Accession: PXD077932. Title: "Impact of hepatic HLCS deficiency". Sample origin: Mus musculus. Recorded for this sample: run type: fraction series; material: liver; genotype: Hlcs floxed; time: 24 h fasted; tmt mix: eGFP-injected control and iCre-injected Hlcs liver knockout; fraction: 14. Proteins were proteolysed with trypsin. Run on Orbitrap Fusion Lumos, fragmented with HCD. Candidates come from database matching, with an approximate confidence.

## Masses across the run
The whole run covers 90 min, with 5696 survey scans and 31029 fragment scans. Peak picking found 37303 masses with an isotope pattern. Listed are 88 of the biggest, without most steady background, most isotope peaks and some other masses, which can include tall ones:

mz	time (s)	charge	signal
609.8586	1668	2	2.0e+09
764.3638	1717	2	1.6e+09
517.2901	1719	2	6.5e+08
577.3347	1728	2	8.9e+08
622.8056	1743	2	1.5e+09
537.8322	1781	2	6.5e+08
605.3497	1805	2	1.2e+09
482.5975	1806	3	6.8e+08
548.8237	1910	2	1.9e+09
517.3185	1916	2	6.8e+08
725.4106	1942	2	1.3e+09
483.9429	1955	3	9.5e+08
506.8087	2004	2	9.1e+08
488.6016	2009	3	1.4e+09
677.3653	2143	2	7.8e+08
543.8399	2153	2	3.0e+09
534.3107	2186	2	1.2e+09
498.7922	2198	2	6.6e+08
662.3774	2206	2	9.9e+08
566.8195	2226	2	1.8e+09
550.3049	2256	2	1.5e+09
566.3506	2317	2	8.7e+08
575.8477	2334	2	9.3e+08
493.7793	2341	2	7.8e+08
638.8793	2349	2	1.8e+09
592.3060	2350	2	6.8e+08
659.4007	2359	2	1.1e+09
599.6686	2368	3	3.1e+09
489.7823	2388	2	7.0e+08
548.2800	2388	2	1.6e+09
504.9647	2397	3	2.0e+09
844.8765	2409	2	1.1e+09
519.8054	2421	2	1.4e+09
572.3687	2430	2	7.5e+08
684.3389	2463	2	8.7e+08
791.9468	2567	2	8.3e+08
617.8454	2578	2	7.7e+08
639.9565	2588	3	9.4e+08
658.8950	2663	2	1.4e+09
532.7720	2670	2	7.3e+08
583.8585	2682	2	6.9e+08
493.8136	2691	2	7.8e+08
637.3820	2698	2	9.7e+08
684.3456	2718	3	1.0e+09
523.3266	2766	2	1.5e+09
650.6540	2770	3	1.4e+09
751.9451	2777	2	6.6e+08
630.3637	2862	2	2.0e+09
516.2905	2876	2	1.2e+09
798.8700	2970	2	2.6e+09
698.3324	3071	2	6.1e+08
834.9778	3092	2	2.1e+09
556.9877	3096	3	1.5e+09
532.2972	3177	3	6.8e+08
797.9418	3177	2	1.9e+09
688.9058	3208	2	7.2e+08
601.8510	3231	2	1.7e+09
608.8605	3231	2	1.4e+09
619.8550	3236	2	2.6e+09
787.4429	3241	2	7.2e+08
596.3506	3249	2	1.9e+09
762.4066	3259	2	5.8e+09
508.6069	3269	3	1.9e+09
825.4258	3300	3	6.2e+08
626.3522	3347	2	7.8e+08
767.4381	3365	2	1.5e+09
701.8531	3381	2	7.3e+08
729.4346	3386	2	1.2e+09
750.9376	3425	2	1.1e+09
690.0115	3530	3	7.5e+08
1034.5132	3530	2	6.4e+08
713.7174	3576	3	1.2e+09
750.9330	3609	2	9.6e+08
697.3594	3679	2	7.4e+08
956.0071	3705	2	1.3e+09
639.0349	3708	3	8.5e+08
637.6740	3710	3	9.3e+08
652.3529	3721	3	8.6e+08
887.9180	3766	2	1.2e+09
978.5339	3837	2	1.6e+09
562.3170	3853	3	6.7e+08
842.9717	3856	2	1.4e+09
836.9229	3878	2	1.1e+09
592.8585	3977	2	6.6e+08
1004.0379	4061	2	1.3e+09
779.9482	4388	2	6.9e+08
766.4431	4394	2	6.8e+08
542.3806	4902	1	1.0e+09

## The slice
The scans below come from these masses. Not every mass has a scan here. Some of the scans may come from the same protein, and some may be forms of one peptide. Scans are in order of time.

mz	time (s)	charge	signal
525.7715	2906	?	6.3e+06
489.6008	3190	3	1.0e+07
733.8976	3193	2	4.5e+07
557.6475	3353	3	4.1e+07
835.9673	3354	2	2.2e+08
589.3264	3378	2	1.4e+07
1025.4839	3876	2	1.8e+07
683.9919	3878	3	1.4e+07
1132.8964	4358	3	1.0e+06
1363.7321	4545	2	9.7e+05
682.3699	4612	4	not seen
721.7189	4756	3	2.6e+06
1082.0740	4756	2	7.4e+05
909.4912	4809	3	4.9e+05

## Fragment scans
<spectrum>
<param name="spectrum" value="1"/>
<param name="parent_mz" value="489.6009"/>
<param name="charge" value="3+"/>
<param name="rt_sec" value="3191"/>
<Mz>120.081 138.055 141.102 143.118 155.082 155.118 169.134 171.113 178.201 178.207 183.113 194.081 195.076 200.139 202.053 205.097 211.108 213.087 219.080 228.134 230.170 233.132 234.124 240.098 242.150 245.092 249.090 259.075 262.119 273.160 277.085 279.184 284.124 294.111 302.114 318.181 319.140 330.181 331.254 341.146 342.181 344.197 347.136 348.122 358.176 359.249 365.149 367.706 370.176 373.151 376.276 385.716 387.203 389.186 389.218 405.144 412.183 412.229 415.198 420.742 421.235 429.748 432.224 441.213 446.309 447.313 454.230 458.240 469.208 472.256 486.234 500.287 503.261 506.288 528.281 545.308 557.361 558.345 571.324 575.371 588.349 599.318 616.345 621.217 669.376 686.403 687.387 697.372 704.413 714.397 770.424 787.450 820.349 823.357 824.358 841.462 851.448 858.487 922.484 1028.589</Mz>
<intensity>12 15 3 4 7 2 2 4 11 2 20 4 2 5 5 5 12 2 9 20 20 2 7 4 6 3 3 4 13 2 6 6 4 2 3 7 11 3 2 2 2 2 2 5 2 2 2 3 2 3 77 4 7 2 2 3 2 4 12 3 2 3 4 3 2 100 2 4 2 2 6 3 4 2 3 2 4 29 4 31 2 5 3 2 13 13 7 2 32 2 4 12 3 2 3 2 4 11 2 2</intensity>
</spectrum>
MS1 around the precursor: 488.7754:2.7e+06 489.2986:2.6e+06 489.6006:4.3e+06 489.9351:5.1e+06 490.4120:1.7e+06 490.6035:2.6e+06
Labelled peaks: 376.28 = y1 +K(tmt); 447.31 = y2 +A; 575.37 = y3 +Q; 704.41 = y4 +E; 851.45 = y5 +M(ox); 922.48 = y6 +A; 228.13 = b2 +LN; 432.22 = b4 +FG; 545.31 = b5 +L; 616.35 = b6 +A; 359.25 = y1-NH3; 557.36 = y3-H2O; 558.35 = y3-NH3; 686.40 = y4-H2O; 687.39 = y4-NH3; 344.20 = y4-NH3^2+; 787.45 = y5-CH4SO; 858.49 = y6-CH4SO; 1028.59 = y8-CH4SO; 211.11 = b2-NH3; 358.18 = b3-NH3; 415.20 = b4-NH3; 528.28 = b5-NH3; 599.32 = b6-NH3; 200.14 = a2; 588.35 = a6; 143.12 = int GL-CO; 171.11 = int GL; 205.10 = int FG; 219.08 = int AM(ox); 234.12 = int NF-CO; 242.15 = int GLA; 249.09 = int M(ox)E-CO; 259.08 = int M(ox)E-H2O; 262.12 = int NF; 277.09 = int M(ox)E; 318.18 = int FGL; 319.14 = int NFG; 348.12 = int AM(ox)E; 389.19 = int GLAM(ox); 389.22 = int FGLA; 405.14 = int M(ox)EQ; 120.08 = immonium F; 230.17 = cleaved tag
Proposed peptides:
1. LNFGLAM(ox)EQAK(tmt) (prob. 99%)
Protein: Triokinase/FMN cyclase (Tkfc, Q8VC30)

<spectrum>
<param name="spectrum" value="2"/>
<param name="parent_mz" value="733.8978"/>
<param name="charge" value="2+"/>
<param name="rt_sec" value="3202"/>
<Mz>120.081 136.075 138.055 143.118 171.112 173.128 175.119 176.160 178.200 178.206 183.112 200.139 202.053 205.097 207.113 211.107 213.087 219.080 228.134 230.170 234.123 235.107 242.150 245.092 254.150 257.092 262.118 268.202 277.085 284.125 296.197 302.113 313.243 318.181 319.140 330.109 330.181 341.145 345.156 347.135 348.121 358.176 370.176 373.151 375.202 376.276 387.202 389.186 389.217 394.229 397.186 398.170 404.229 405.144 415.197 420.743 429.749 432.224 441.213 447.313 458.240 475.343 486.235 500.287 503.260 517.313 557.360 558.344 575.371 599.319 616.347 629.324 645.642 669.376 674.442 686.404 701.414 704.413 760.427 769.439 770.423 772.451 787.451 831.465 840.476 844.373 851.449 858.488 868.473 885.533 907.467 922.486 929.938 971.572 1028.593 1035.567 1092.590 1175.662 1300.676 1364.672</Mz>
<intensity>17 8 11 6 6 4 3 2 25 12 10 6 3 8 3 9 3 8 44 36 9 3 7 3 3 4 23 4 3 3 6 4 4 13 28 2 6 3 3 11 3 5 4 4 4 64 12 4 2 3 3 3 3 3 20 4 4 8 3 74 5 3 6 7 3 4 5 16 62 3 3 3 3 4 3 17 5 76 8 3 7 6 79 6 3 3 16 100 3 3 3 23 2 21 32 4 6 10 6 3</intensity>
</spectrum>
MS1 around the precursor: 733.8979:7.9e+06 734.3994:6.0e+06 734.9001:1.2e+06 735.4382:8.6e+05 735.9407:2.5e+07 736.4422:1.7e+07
Same neutral mass as scan 1, in a different charge state and at about the same time. The peaks in common include that scan's b4, b6, y1, y2, y3, y4, y5 and y6.
Labelled peaks: 376.28 = y1 +K(tmt); 447.31 = y2 +A; 575.37 = y3 +Q; 704.41 = y4 +E; 851.45 = y5 +M(ox); 922.49 = y6 +A; 1035.57 = y7 +L; 1092.59 = y8 +G; 228.13 = b2 +LN; 375.20 = b3 +F; 432.22 = b4 +G; 616.35 = b6 +LA; 557.36 = y3-H2O; 558.34 = y3-NH3; 686.40 = y4-H2O; 787.45 = y5-CH4SO; 858.49 = y6-CH4SO; 971.57 = y7-CH4SO; 1028.59 = y8-CH4SO; 1175.66 = y9-CH4SO; 211.11 = b2-NH3; 358.18 = b3-NH3; 415.20 = b4-NH3; 599.32 = b6-NH3; 200.14 = a2; 404.23 = a4; 143.12 = int GL-CO; 171.11 = int GL; 205.10 = int FG; 219.08 = int AM(ox); 234.12 = int NF-CO; 242.15 = int GLA; 262.12 = int NF; 277.09 = int M(ox)E; 318.18 = int FGL; 319.14 = int NFG; 330.11 = int AM(ox)E-H2O; 348.12 = int AM(ox)E; 389.19 = int GLAM(ox); 389.22 = int FGLA; 405.14 = int M(ox)EQ; 120.08 = immonium F; 230.17 = cleaved tag
Proposed peptides:
1. LNFGLAM(ox)EQAK(tmt) (prob. 99%)
Protein: Triokinase/FMN cyclase (Tkfc, Q8VC30)

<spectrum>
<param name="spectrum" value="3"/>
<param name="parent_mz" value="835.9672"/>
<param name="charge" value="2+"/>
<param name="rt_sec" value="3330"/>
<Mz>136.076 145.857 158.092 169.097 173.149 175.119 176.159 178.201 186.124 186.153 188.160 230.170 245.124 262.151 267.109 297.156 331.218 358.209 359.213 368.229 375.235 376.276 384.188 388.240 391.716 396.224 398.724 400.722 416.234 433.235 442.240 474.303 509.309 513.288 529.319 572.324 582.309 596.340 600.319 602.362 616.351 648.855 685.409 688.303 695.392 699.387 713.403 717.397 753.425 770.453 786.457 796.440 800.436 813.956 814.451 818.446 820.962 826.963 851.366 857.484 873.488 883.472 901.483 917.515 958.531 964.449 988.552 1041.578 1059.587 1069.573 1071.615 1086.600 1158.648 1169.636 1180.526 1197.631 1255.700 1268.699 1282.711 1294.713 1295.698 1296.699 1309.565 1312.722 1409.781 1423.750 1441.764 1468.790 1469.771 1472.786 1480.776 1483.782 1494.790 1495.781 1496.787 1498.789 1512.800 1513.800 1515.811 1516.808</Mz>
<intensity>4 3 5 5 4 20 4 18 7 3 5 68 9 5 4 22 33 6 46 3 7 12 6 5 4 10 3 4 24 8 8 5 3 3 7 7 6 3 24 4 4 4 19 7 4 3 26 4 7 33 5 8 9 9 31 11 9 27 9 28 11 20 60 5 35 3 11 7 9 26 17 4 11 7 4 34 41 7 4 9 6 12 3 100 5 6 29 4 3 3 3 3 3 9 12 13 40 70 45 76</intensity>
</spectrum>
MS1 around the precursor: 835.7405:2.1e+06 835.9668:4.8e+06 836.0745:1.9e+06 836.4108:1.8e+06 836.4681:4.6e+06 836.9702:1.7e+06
Labelled peaks: 175.12 = y1 +R; 262.15 = y2 +S; 375.24 = y3 +L; 474.30 = y4 +V; 602.36 = y5 +Q; 770.45 = y7 +PA; 857.48 = y8 +S; 958.53 = y9 +T; 1071.62 = y10 +L; 1158.65 = y11 +S; 1255.70 = y12 +P; 1312.72 = y13 +G; 359.21 = b1 +(tmt)-E; 416.23 = b2 +G; 513.29 = b3 +P; 600.32 = b4 +S; 713.40 = b5 +L; 814.45 = b6 +T; 901.48 = b7 +S; 1069.57 = b9 +PA; 1197.63 = b10 +Q; 1296.70 = b11 +V; 1409.78 = b12 +L; 158.09 = y1-NH3; 245.12 = y2-NH3; 358.21 = y3-NH3; 753.43 = y7-NH3; 1294.71 = y13-H2O; 1295.70 = y13-NH3; 582.31 = b4-H2O; 695.39 = b5-H2O; 796.44 = b6-H2O; 883.47 = b7-H2O; 331.22 = a1; 388.24 = a2; 572.32 = a4; 685.41 = a5; 786.46 = a6; 873.49 = a7; 1041.58 = a9; 1169.64 = a10; 1268.70 = a11; 826.96 = parent-H2O^2+; 169.10 = int PA; 297.16 = int PAQ; 384.19 = int SPAQ; 396.22 = int PAQV; 509.31 = int PAQVL; 596.34 = int PAQVLS; 230.17 = cleaved tag
Proposed peptides:
1. (tmt)-EGPSLTSPAQVLSR (prob. 99%)
Protein: Triokinase/FMN cyclase (Tkfc, Q8VC30)

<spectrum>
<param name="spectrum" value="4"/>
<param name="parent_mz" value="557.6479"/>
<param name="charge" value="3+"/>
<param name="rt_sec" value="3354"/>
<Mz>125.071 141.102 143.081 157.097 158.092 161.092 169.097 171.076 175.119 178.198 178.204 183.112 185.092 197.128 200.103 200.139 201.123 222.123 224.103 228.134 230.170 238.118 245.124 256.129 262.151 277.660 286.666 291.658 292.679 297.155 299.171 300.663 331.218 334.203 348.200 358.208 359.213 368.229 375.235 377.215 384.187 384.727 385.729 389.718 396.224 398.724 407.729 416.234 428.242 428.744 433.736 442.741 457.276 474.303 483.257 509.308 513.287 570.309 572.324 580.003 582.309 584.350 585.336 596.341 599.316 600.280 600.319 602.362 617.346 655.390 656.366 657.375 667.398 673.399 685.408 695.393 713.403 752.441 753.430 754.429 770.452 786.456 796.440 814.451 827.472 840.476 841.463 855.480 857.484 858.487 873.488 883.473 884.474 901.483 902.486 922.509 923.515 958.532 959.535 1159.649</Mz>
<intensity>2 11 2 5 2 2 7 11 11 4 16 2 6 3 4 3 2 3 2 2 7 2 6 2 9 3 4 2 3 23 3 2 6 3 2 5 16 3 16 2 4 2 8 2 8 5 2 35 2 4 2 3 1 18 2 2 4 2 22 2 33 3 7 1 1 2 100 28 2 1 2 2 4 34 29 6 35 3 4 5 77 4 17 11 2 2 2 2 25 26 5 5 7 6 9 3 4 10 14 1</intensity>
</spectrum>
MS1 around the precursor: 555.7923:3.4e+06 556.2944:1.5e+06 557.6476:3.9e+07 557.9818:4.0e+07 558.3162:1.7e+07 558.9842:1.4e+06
The same neutral mass as scan 3, in a different charge state and at about the same time. Shared peaks include scan 3's y1, y2, y3, y4, y5, y7, y8 and y9.
Labelled peaks: 175.12 = y1 +R; 262.15 = y2 +S; 375.24 = y3 +L; 474.30 = y4 +V; 602.36 = y5 +Q; 673.40 = y6 +A; 770.45 = y7 +P; 385.73 = y7^2+; 857.48 = y8 +S; 958.53 = y9 +T; 359.21 = b1 +(tmt)-E; 416.23 = b2 +G; 513.29 = b3 +P; 600.32 = b4 +S; 713.40 = b5 +L; 814.45 = b6 +T; 901.48 = b7 +S; 158.09 = y1-NH3; 245.12 = y2-NH3; 358.21 = y3-NH3; 457.28 = y4-NH3; 584.35 = y5-H2O; 585.34 = y5-NH3; 292.68 = y5-H2O^2+; 655.39 = y6-H2O; 656.37 = y6-NH3; 752.44 = y7-H2O; 753.43 = y7-NH3; 377.22 = y7-NH3^2+; 582.31 = b4-H2O; 695.39 = b5-H2O; 796.44 = b6-H2O; 883.47 = b7-H2O; 331.22 = a1; 572.32 = a4; 685.41 = a5; 786.46 = a6; 873.49 = a7; 141.10 = int PA-CO; 157.10 = int PS-CO; 169.10 = int PA; 183.11 = int SL-H2O; 185.09 = int PS; 200.10 = int AQ; 200.14 = int QV-CO; 201.12 = int SL; 228.13 = int QV; 238.12 = int SPA-H2O; 256.13 = int SPA; 297.16 = int PAQ; 299.17 = int AQV; 384.19 = int SPAQ; 396.22 = int PAQV; 509.31 = int PAQVL; 596.34 = int PAQVLS; 230.17 = cleaved tag; 858.49 = y8 iso1
Proposed peptides:
1. (tmt)-EGPSLTSPAQVLSR (prob. 99%)
Protein: Triokinase/FMN cyclase (Tkfc, Q8VC30)

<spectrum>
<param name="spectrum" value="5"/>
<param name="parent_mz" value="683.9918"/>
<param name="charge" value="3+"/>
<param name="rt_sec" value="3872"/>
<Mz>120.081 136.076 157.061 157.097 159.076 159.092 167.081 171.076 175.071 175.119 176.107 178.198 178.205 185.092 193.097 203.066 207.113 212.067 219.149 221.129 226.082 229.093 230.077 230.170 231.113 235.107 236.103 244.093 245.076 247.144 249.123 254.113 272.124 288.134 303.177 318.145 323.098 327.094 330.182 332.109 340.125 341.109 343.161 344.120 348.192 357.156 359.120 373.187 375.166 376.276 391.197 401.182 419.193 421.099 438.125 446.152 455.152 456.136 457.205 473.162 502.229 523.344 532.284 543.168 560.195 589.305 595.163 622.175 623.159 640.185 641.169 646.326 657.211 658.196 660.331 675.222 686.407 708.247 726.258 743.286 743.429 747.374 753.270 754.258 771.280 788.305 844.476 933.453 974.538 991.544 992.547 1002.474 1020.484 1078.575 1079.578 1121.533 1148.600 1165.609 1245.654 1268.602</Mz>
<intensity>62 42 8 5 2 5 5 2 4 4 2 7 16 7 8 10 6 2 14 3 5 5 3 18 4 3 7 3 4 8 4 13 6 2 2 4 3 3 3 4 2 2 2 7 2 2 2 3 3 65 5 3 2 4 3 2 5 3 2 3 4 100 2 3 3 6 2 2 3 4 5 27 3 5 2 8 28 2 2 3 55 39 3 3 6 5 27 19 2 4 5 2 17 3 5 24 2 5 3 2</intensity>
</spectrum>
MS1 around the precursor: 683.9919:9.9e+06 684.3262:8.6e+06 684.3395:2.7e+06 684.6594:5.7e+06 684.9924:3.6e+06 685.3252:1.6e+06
Labelled peaks: 376.28 = y1 +K(tmt); 523.34 = y2 +F; 686.41 = y3 +Y; 743.43 = y4 +G; 844.48 = y5 +T; 991.54 = y6 +F; 1078.58 = y7 +S; 1165.61 = y8 +S; 203.07 = b2 +SD; 332.11 = b3 +E; 446.15 = b4 +N; 560.20 = b5 +N; 675.22 = b6 +D; 788.31 = b7 +L; 543.17 = b5-NH3; 657.21 = b6-H2O; 658.20 = b6-NH3; 771.28 = b7-NH3; 175.07 = a2; 157.10 = int PS-CO; 159.08 = int TG; 167.08 = int PS-H2O; 185.09 = int PS; 207.11 = int SF-CO; 221.13 = int FT-CO; 226.08 = int EN-H2O; 229.09 = int NN; 230.08 = int ND; 231.11 = int FT-H2O; 235.11 = int SF; 244.09 = int EN; 245.08 = int DE; 249.12 = int FT; 254.11 = int PSS-H2O; 272.12 = int PSS; 341.11 = int DEN-H2O; 343.16 = int NDL; 344.12 = int NND; 359.12 = int DEN; 419.19 = int PSSF; 457.21 = int NNDL; 473.16 = int DENN; 120.08 = immonium F; 136.08 = immonium Y; 230.17 = cleaved tag; 992.55 = y6 iso1
Proposed peptides:
1. SDENNDLPSSFTGYFK(tmt) (prob. 99%)
Protein: Interferon-inducible GTPase 1 (Iigp1, Q9QZ85)

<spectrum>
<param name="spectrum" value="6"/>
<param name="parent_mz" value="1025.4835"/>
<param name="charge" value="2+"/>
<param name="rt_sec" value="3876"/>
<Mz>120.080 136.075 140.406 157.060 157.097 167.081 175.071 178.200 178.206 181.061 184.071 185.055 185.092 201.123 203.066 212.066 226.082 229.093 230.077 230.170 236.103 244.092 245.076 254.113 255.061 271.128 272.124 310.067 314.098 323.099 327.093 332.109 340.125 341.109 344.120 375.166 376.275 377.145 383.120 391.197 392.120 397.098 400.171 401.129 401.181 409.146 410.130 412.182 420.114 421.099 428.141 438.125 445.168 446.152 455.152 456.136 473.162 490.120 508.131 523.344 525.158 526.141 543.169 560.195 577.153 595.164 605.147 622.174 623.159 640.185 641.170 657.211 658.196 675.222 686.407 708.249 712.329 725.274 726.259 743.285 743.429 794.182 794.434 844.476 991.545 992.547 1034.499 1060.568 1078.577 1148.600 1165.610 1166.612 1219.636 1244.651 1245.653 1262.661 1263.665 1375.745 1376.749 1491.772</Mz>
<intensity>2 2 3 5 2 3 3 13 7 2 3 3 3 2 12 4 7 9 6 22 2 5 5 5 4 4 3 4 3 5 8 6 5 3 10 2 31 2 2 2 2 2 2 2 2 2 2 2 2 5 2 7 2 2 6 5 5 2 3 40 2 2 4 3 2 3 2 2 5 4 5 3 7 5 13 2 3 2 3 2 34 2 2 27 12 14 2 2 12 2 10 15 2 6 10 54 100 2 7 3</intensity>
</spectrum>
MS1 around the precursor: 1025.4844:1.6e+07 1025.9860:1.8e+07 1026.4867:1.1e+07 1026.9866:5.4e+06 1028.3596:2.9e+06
Same neutral mass as scan 5, in a different charge state and at about the same time. The peaks in common include scan 5's y1, y2, y3, y4, y5, y6, y7 and y8.
Labelled peaks: 376.28 = y1 +K(tmt); 523.34 = y2 +F; 686.41 = y3 +Y; 743.43 = y4 +G; 844.48 = y5 +T; 991.55 = y6 +F; 1078.58 = y7 +S; 1165.61 = y8 +S; 1262.66 = y9 +P; 1375.75 = y10 +L; 203.07 = b2 +SD; 332.11 = b3 +E; 446.15 = b4 +N; 560.20 = b5 +N; 675.22 = b6 +D; 1060.57 = y7-H2O; 1244.65 = y9-H2O; 185.06 = b2-H2O; 314.10 = b3-H2O; 428.14 = b4-H2O; 543.17 = b5-NH3; 657.21 = b6-H2O; 658.20 = b6-NH3; 175.07 = a2; 157.10 = int PS-CO; 167.08 = int PS-H2O; 185.09 = int PS; 226.08 = int EN-H2O; 229.09 = int NN; 230.08 = int ND; 244.09 = int EN; 245.08 = int DE; 254.11 = int PSS-H2O; 272.12 = int PSS; 344.12 = int NND; 473.16 = int DENN; 120.08 = immonium F; 136.08 = immonium Y; 230.17 = cleaved tag; 992.55 = y6 iso1
Proposed peptides:
1. SDENNDLPSSFTGYFK(tmt) (prob. 99%)
Protein: Interferon-inducible GTPase 1 (Iigp1, Q9QZ85)

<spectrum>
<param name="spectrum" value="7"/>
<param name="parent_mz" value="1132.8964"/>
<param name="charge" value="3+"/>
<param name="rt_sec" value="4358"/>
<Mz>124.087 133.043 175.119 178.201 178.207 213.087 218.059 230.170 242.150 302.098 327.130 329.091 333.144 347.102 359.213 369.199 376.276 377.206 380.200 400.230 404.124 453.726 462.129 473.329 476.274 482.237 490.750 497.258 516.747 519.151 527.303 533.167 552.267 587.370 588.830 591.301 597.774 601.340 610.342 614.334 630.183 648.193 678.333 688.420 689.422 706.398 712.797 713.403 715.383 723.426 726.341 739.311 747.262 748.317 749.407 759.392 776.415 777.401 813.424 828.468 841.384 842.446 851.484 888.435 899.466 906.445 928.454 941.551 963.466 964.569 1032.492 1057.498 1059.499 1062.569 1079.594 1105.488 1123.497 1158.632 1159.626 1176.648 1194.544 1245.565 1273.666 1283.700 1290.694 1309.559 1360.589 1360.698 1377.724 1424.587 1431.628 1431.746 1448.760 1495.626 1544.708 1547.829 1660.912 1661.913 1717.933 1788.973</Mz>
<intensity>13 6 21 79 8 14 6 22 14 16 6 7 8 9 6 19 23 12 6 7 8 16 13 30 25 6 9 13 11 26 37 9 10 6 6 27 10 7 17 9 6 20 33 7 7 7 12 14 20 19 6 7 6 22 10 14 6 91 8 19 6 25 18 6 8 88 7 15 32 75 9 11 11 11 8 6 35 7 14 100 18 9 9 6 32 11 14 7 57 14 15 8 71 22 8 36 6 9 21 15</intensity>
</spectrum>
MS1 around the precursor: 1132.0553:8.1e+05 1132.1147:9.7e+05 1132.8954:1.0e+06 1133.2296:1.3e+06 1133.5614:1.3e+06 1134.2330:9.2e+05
Labelled peaks: 175.12 = y1 +R; 369.20 = y3 +GH; 497.26 = y4 +Q; 610.34 = y5 +L; 723.43 = y6 +L; 851.48 = y7 +Q; 964.57 = y8 +L; 1079.59 = y9 +D; 1176.65 = y10 +P; 588.83 = y10^2+; 1290.69 = y11 +N; 1377.72 = y12 +S; 1448.76 = y13 +A; 1547.83 = y14 +V; 1660.91 = y15 +L; 1717.93 = y16 +G; 1788.97 = y17 +A; 377.21 = b1 +(tmt)-M(ox); 476.27 = b2 +V; 591.30 = b3 +N(deam); 678.33 = b4 +S; 777.40 = b5 +V; 906.45 = b6 +E; 963.47 = b7 +G; 1123.50 = b8 +C(cam); 1194.54 = b9 +A; 1309.56 = b10 +D; 1424.59 = b11 +D; 1495.63 = b12 +A; 706.40 = y6-NH3; 1062.57 = y9-NH3; 1158.63 = y10-H2O; 1159.63 = y10-NH3; 1273.67 = y11-NH3; 1360.70 = y12-NH3; 1431.75 = y13-NH3; 527.30 = b3-CH4SO; 614.33 = b4-CH4SO; 713.40 = b5-CH4SO; 759.39 = b5-H2O; 842.45 = b6-CH4SO; 888.44 = b6-H2O; 899.47 = b7-CH4SO; 1059.50 = b8-CH4SO; 1105.49 = b8-H2O; 1245.57 = b10-CH4SO; 1360.59 = b11-CH4SO; 1431.63 = b12-CH4SO; 1544.71 = b13-CH4SO; 749.41 = a5; 213.09 = int PD; 218.06 = int GC(cam); 242.15 = int LQ; 302.10 = int ADD; 327.13 = int NPD; 329.09 = int EGC(cam)-H2O; 347.10 = int EGC(cam); 404.12 = int GC(cam)AD; 462.13 = int C(cam)ADD; 133.04 = immonium C(cam); 230.17 = cleaved tag; 1661.91 = y15 iso1
Proposed peptides:
1. (tmt)-M(ox)VN(deam)SVEGC(cam)ADDALAGLVASNPDLQLLQGHR (prob. 99%)
Protein: Triokinase/FMN cyclase (Tkfc, Q8VC30)

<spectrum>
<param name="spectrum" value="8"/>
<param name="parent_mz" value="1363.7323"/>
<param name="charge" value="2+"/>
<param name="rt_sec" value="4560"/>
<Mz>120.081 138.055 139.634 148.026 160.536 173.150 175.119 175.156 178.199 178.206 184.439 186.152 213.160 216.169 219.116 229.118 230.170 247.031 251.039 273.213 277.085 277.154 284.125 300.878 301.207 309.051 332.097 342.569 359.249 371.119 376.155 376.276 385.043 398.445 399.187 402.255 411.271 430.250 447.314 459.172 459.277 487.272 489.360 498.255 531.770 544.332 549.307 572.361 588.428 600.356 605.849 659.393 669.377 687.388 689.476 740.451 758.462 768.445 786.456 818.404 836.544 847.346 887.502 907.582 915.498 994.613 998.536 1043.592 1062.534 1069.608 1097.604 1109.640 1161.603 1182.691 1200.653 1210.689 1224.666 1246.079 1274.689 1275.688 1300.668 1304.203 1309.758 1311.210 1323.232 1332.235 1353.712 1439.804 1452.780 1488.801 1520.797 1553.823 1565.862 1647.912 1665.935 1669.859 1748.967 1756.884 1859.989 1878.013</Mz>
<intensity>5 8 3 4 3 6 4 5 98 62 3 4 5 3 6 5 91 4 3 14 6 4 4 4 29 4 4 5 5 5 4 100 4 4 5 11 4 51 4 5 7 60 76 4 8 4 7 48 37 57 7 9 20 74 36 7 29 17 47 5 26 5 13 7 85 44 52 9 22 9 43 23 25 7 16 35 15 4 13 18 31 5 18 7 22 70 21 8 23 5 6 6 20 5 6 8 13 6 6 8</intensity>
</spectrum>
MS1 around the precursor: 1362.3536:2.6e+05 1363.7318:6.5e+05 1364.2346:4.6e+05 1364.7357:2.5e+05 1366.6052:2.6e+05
Labelled peaks: 376.28 = y1 +K(tmt); 489.36 = y2 +L; 588.43 = y3 +V; 689.48 = y4 +T; 836.54 = y5 +F; 907.58 = y6 +A; 994.61 = y7 +S; 1109.64 = y8 +D; 1224.67 = y9 +D; 1353.71 = y10 +E; 1452.78 = y11 +V; 1565.86 = y12 +I; 301.21 = b1 +(tmt)-A; 430.25 = b2 +E; 487.27 = b3 +G; 600.36 = b4 +I; 687.39 = b5 +S; 786.46 = b6 +V; 915.50 = b7 +E; 1062.53 = b8 +M(ox); 1161.60 = b9 +V; 1274.69 = b10 +I; 359.25 = y1-NH3; 1647.91 = y13-NH3; 669.38 = b5-H2O; 768.45 = b6-H2O; 998.54 = b8-CH4SO; 1097.60 = b9-CH4SO; 1210.69 = b10-CH4SO; 1309.76 = b11-CH4SO; 1553.82 = b13-CH4SO; 273.21 = a1; 402.26 = a2; 459.28 = a3; 572.36 = a4; 659.39 = a5; 758.46 = a6; 887.50 = a7; 213.16 = int VI; 229.12 = int VE; 277.09 = int EM(ox); 376.16 = int VEM(ox); 459.17 = int VEDD; 120.08 = immonium F; 230.17 = cleaved tag; 1275.69 = b10 iso1
Proposed peptides:
1. (tmt)-AEGISVEM(ox)VIVEDDSAFTVLK(tmt) (prob. 99%)
Protein: Triokinase/FMN cyclase (Tkfc, Q8VC30)

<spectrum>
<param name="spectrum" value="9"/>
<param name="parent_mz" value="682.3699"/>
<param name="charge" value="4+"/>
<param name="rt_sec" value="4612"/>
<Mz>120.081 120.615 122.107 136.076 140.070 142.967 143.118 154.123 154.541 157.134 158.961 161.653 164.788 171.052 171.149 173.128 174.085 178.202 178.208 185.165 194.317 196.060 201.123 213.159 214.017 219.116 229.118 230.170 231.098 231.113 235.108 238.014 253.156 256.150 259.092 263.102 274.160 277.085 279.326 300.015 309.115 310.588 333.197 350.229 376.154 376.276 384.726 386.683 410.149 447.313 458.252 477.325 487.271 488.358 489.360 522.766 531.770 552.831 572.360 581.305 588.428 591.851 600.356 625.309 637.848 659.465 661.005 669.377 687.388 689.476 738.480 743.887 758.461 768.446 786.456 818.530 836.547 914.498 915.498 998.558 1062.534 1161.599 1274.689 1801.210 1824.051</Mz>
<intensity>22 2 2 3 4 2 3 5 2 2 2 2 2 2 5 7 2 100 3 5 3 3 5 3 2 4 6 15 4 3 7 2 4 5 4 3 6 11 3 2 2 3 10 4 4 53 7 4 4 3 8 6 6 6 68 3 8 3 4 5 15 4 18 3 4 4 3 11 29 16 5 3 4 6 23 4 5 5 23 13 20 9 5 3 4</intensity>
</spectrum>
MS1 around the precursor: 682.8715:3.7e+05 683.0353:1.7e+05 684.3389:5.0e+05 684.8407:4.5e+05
Same neutral mass as scan 8, in a different charge state. Recurring here: scan 8's b8, b9, b10, y1, y2, y3, y4 and y5.
Labelled peaks: 376.28 = y1 +K(tmt); 489.36 = y2 +L; 588.43 = y3 +V; 689.48 = y4 +T; 836.55 = y5 +F; 487.27 = b3 +(tmt)-AEG; 600.36 = b4 +I; 687.39 = b5 +S; 786.46 = b6 +V; 915.50 = b7 +E; 1062.53 = b8 +M(ox); 1161.60 = b9 +V; 1274.69 = b10 +I; 818.53 = y5-H2O; 669.38 = b5-H2O; 768.45 = b6-H2O; 572.36 = a4; 758.46 = a6; 173.13 = int IS-CO; 185.17 = int VI-CO; 201.12 = int IS; 213.16 = int VI; 229.12 = int VE; 277.09 = int EM(ox); 376.15 = int VEM(ox); 120.08 = immonium F; 230.17 = cleaved tag
Proposed peptides:
1. (tmt)-AEGISVEM(ox)VIVEDDSAFTVLK(tmt) (prob. 99%)
Protein: Triokinase/FMN cyclase (Tkfc, Q8VC30)

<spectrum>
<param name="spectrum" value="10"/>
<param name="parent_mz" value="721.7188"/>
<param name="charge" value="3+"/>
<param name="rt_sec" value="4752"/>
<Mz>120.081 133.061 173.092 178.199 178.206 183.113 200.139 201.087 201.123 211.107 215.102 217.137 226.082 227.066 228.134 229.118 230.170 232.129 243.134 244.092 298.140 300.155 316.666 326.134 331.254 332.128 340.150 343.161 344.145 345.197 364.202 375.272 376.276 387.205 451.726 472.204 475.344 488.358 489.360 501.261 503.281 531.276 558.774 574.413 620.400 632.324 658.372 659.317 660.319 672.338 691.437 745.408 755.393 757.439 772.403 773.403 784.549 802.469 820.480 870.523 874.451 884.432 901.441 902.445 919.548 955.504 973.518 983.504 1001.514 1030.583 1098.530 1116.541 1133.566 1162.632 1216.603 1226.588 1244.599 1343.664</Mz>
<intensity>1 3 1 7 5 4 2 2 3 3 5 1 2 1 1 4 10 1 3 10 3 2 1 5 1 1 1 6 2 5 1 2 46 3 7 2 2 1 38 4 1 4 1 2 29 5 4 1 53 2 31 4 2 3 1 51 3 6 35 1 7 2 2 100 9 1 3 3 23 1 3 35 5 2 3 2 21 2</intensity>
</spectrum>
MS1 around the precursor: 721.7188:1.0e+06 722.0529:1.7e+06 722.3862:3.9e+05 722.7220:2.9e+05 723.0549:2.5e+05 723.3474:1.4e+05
Labelled peaks: 376.28 = y1 +K(tmt); 489.36 = y2 +I; 620.40 = y3 +M; 691.44 = y4 +A; 820.48 = y5 +E; 919.55 = y6 +V; 1162.63 = y8 +DQ; 345.20 = b1 +(tmt)-D; 531.28 = b2 +W; 660.32 = b3 +E; 773.40 = b4 +I; 902.45 = b5 +E; 1001.51 = b6 +V; 1116.54 = b7 +D; 1244.60 = b8 +Q; 1343.66 = b9 +V; 802.47 = y5-H2O; 1030.58 = y7-NH3; 755.39 = b4-H2O; 884.43 = b5-H2O; 983.50 = b6-H2O; 1098.53 = b7-H2O; 1226.59 = b8-H2O; 503.28 = a2; 632.32 = a3; 745.41 = a4; 874.45 = a5; 973.52 = a6; 1216.60 = a8; 173.09 = int EA-CO; 200.14 = int QV-CO; 201.09 = int EA; 201.12 = int EV-CO; 211.11 = int EV-H2O; 215.10 = int VD; 228.13 = int QV; 229.12 = int EV; 243.13 = int EI; 244.09 = int DQ; 300.16 = int VEA; 326.13 = int EVD-H2O; 332.13 = int EAM; 343.16 = int VDQ; 344.15 = int EVD; 472.20 = int EVDQ; 230.17 = cleaved tag
Proposed peptides:
1. (tmt)-DWEIEVDQVEAMIK(tmt) (prob. 99%)
Protein: Interferon-inducible GTPase 1 (Iigp1, Q9QZ85)

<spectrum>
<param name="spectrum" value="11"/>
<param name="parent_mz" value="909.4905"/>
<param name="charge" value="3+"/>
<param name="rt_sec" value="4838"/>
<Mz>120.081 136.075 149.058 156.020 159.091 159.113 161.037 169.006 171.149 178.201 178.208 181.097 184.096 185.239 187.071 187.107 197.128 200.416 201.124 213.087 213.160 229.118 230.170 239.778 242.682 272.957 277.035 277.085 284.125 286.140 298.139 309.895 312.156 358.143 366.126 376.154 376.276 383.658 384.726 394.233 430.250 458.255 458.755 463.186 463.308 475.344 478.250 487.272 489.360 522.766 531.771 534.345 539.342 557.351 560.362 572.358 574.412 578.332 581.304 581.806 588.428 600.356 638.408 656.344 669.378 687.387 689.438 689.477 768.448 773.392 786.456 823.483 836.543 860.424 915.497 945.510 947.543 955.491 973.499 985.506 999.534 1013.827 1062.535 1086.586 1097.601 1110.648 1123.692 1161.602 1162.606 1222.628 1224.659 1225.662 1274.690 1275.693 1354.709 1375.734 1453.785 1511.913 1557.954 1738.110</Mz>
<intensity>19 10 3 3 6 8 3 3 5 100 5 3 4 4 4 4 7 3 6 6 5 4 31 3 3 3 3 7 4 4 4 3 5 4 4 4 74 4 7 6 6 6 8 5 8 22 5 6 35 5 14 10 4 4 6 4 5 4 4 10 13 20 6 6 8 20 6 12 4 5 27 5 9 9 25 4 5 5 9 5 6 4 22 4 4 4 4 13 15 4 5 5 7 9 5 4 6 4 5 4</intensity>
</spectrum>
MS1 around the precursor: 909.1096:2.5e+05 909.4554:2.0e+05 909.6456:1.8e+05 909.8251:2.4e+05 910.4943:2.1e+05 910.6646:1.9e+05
The same neutral mass as scan 8, in a different charge state, but 5 min later. Shared peaks include scan 8's b9, b10, y1, y2, y3, y4, y5 and y9.
Labelled peaks: 376.28 = y1 +K(tmt); 489.36 = y2 +L; 588.43 = y3 +V; 689.48 = y4 +T; 836.54 = y5 +F; 1224.66 = y9; 430.25 = b2 +(tmt)-AE; 487.27 = b3 +G; 600.36 = b4 +I; 687.39 = b5 +S; 786.46 = b6 +V; 915.50 = b7 +E; 1062.54 = b8 +M(ox); 1161.60 = b9 +V; 1274.69 = b10 +I; 669.38 = b5-H2O; 768.45 = b6-H2O; 1097.60 = b9-CH4SO; 572.36 = a4; 358.14 = int VEM(ox)-H2O; 376.15 = int VEM(ox); 463.19 = int SVEM(ox); 120.08 = immonium F; 230.17 = cleaved tag; 1162.61 = b9 iso1; 1225.66 = y9 iso1; 1275.69 = b10 iso1
Proposed peptides:
1. (tmt)-AEGISVEM(ox)VIVEDDSAFTVLK(tmt) (prob. 99%)
Protein: Triokinase/FMN cyclase (Tkfc, Q8VC30)

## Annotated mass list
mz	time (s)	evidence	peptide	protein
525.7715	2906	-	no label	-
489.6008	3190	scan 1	LNFGLAM(ox)EQAK(tmt)	Tkfc
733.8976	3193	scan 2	LNFGLAM(ox)EQAK(tmt)	Tkfc
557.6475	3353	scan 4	(tmt)-EGPSLTSPAQVLSR	Tkfc
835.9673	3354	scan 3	(tmt)-EGPSLTSPAQVLSR	Tkfc
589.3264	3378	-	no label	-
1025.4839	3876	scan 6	SDENNDLPSSFTGYFK(tmt)	Iigp1
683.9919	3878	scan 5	SDENNDLPSSFTGYFK(tmt)	Iigp1
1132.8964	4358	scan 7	(tmt)-M(ox)VN(deam)SVEGC(cam)ADDALAGLVASNPDLQLLQGHR	Tkfc
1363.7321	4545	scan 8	(tmt)-AEGISVEM(ox)VIVEDDSAFTVLK(tmt)	Tkfc
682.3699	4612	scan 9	(tmt)-AEGISVEM(ox)VIVEDDSAFTVLK(tmt)	Tkfc
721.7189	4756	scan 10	(tmt)-DWEIEVDQVEAMIK(tmt)	Iigp1
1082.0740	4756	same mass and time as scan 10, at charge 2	(tmt)-DWEIEVDQVEAMIK(tmt)	Iigp1
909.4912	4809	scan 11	(tmt)-AEGISVEM(ox)VIVEDDSAFTVLK(tmt)	Tkfc

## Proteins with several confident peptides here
- Scans 1, 2, 3, 4, 7, 8, 9 and 11: 4 peptides of Triokinase/FMN cyclase (Tkfc, Q8VC30). These scans cover residues 6-35, 116-147 and 421-434 of its 578 residues.
- Scans 5, 6 and 10: 2 peptides of Interferon-inducible GTPase 1 (Iigp1, Q9QZ85). These scans cover residues 10-25 and 333-346 of its 413 residues.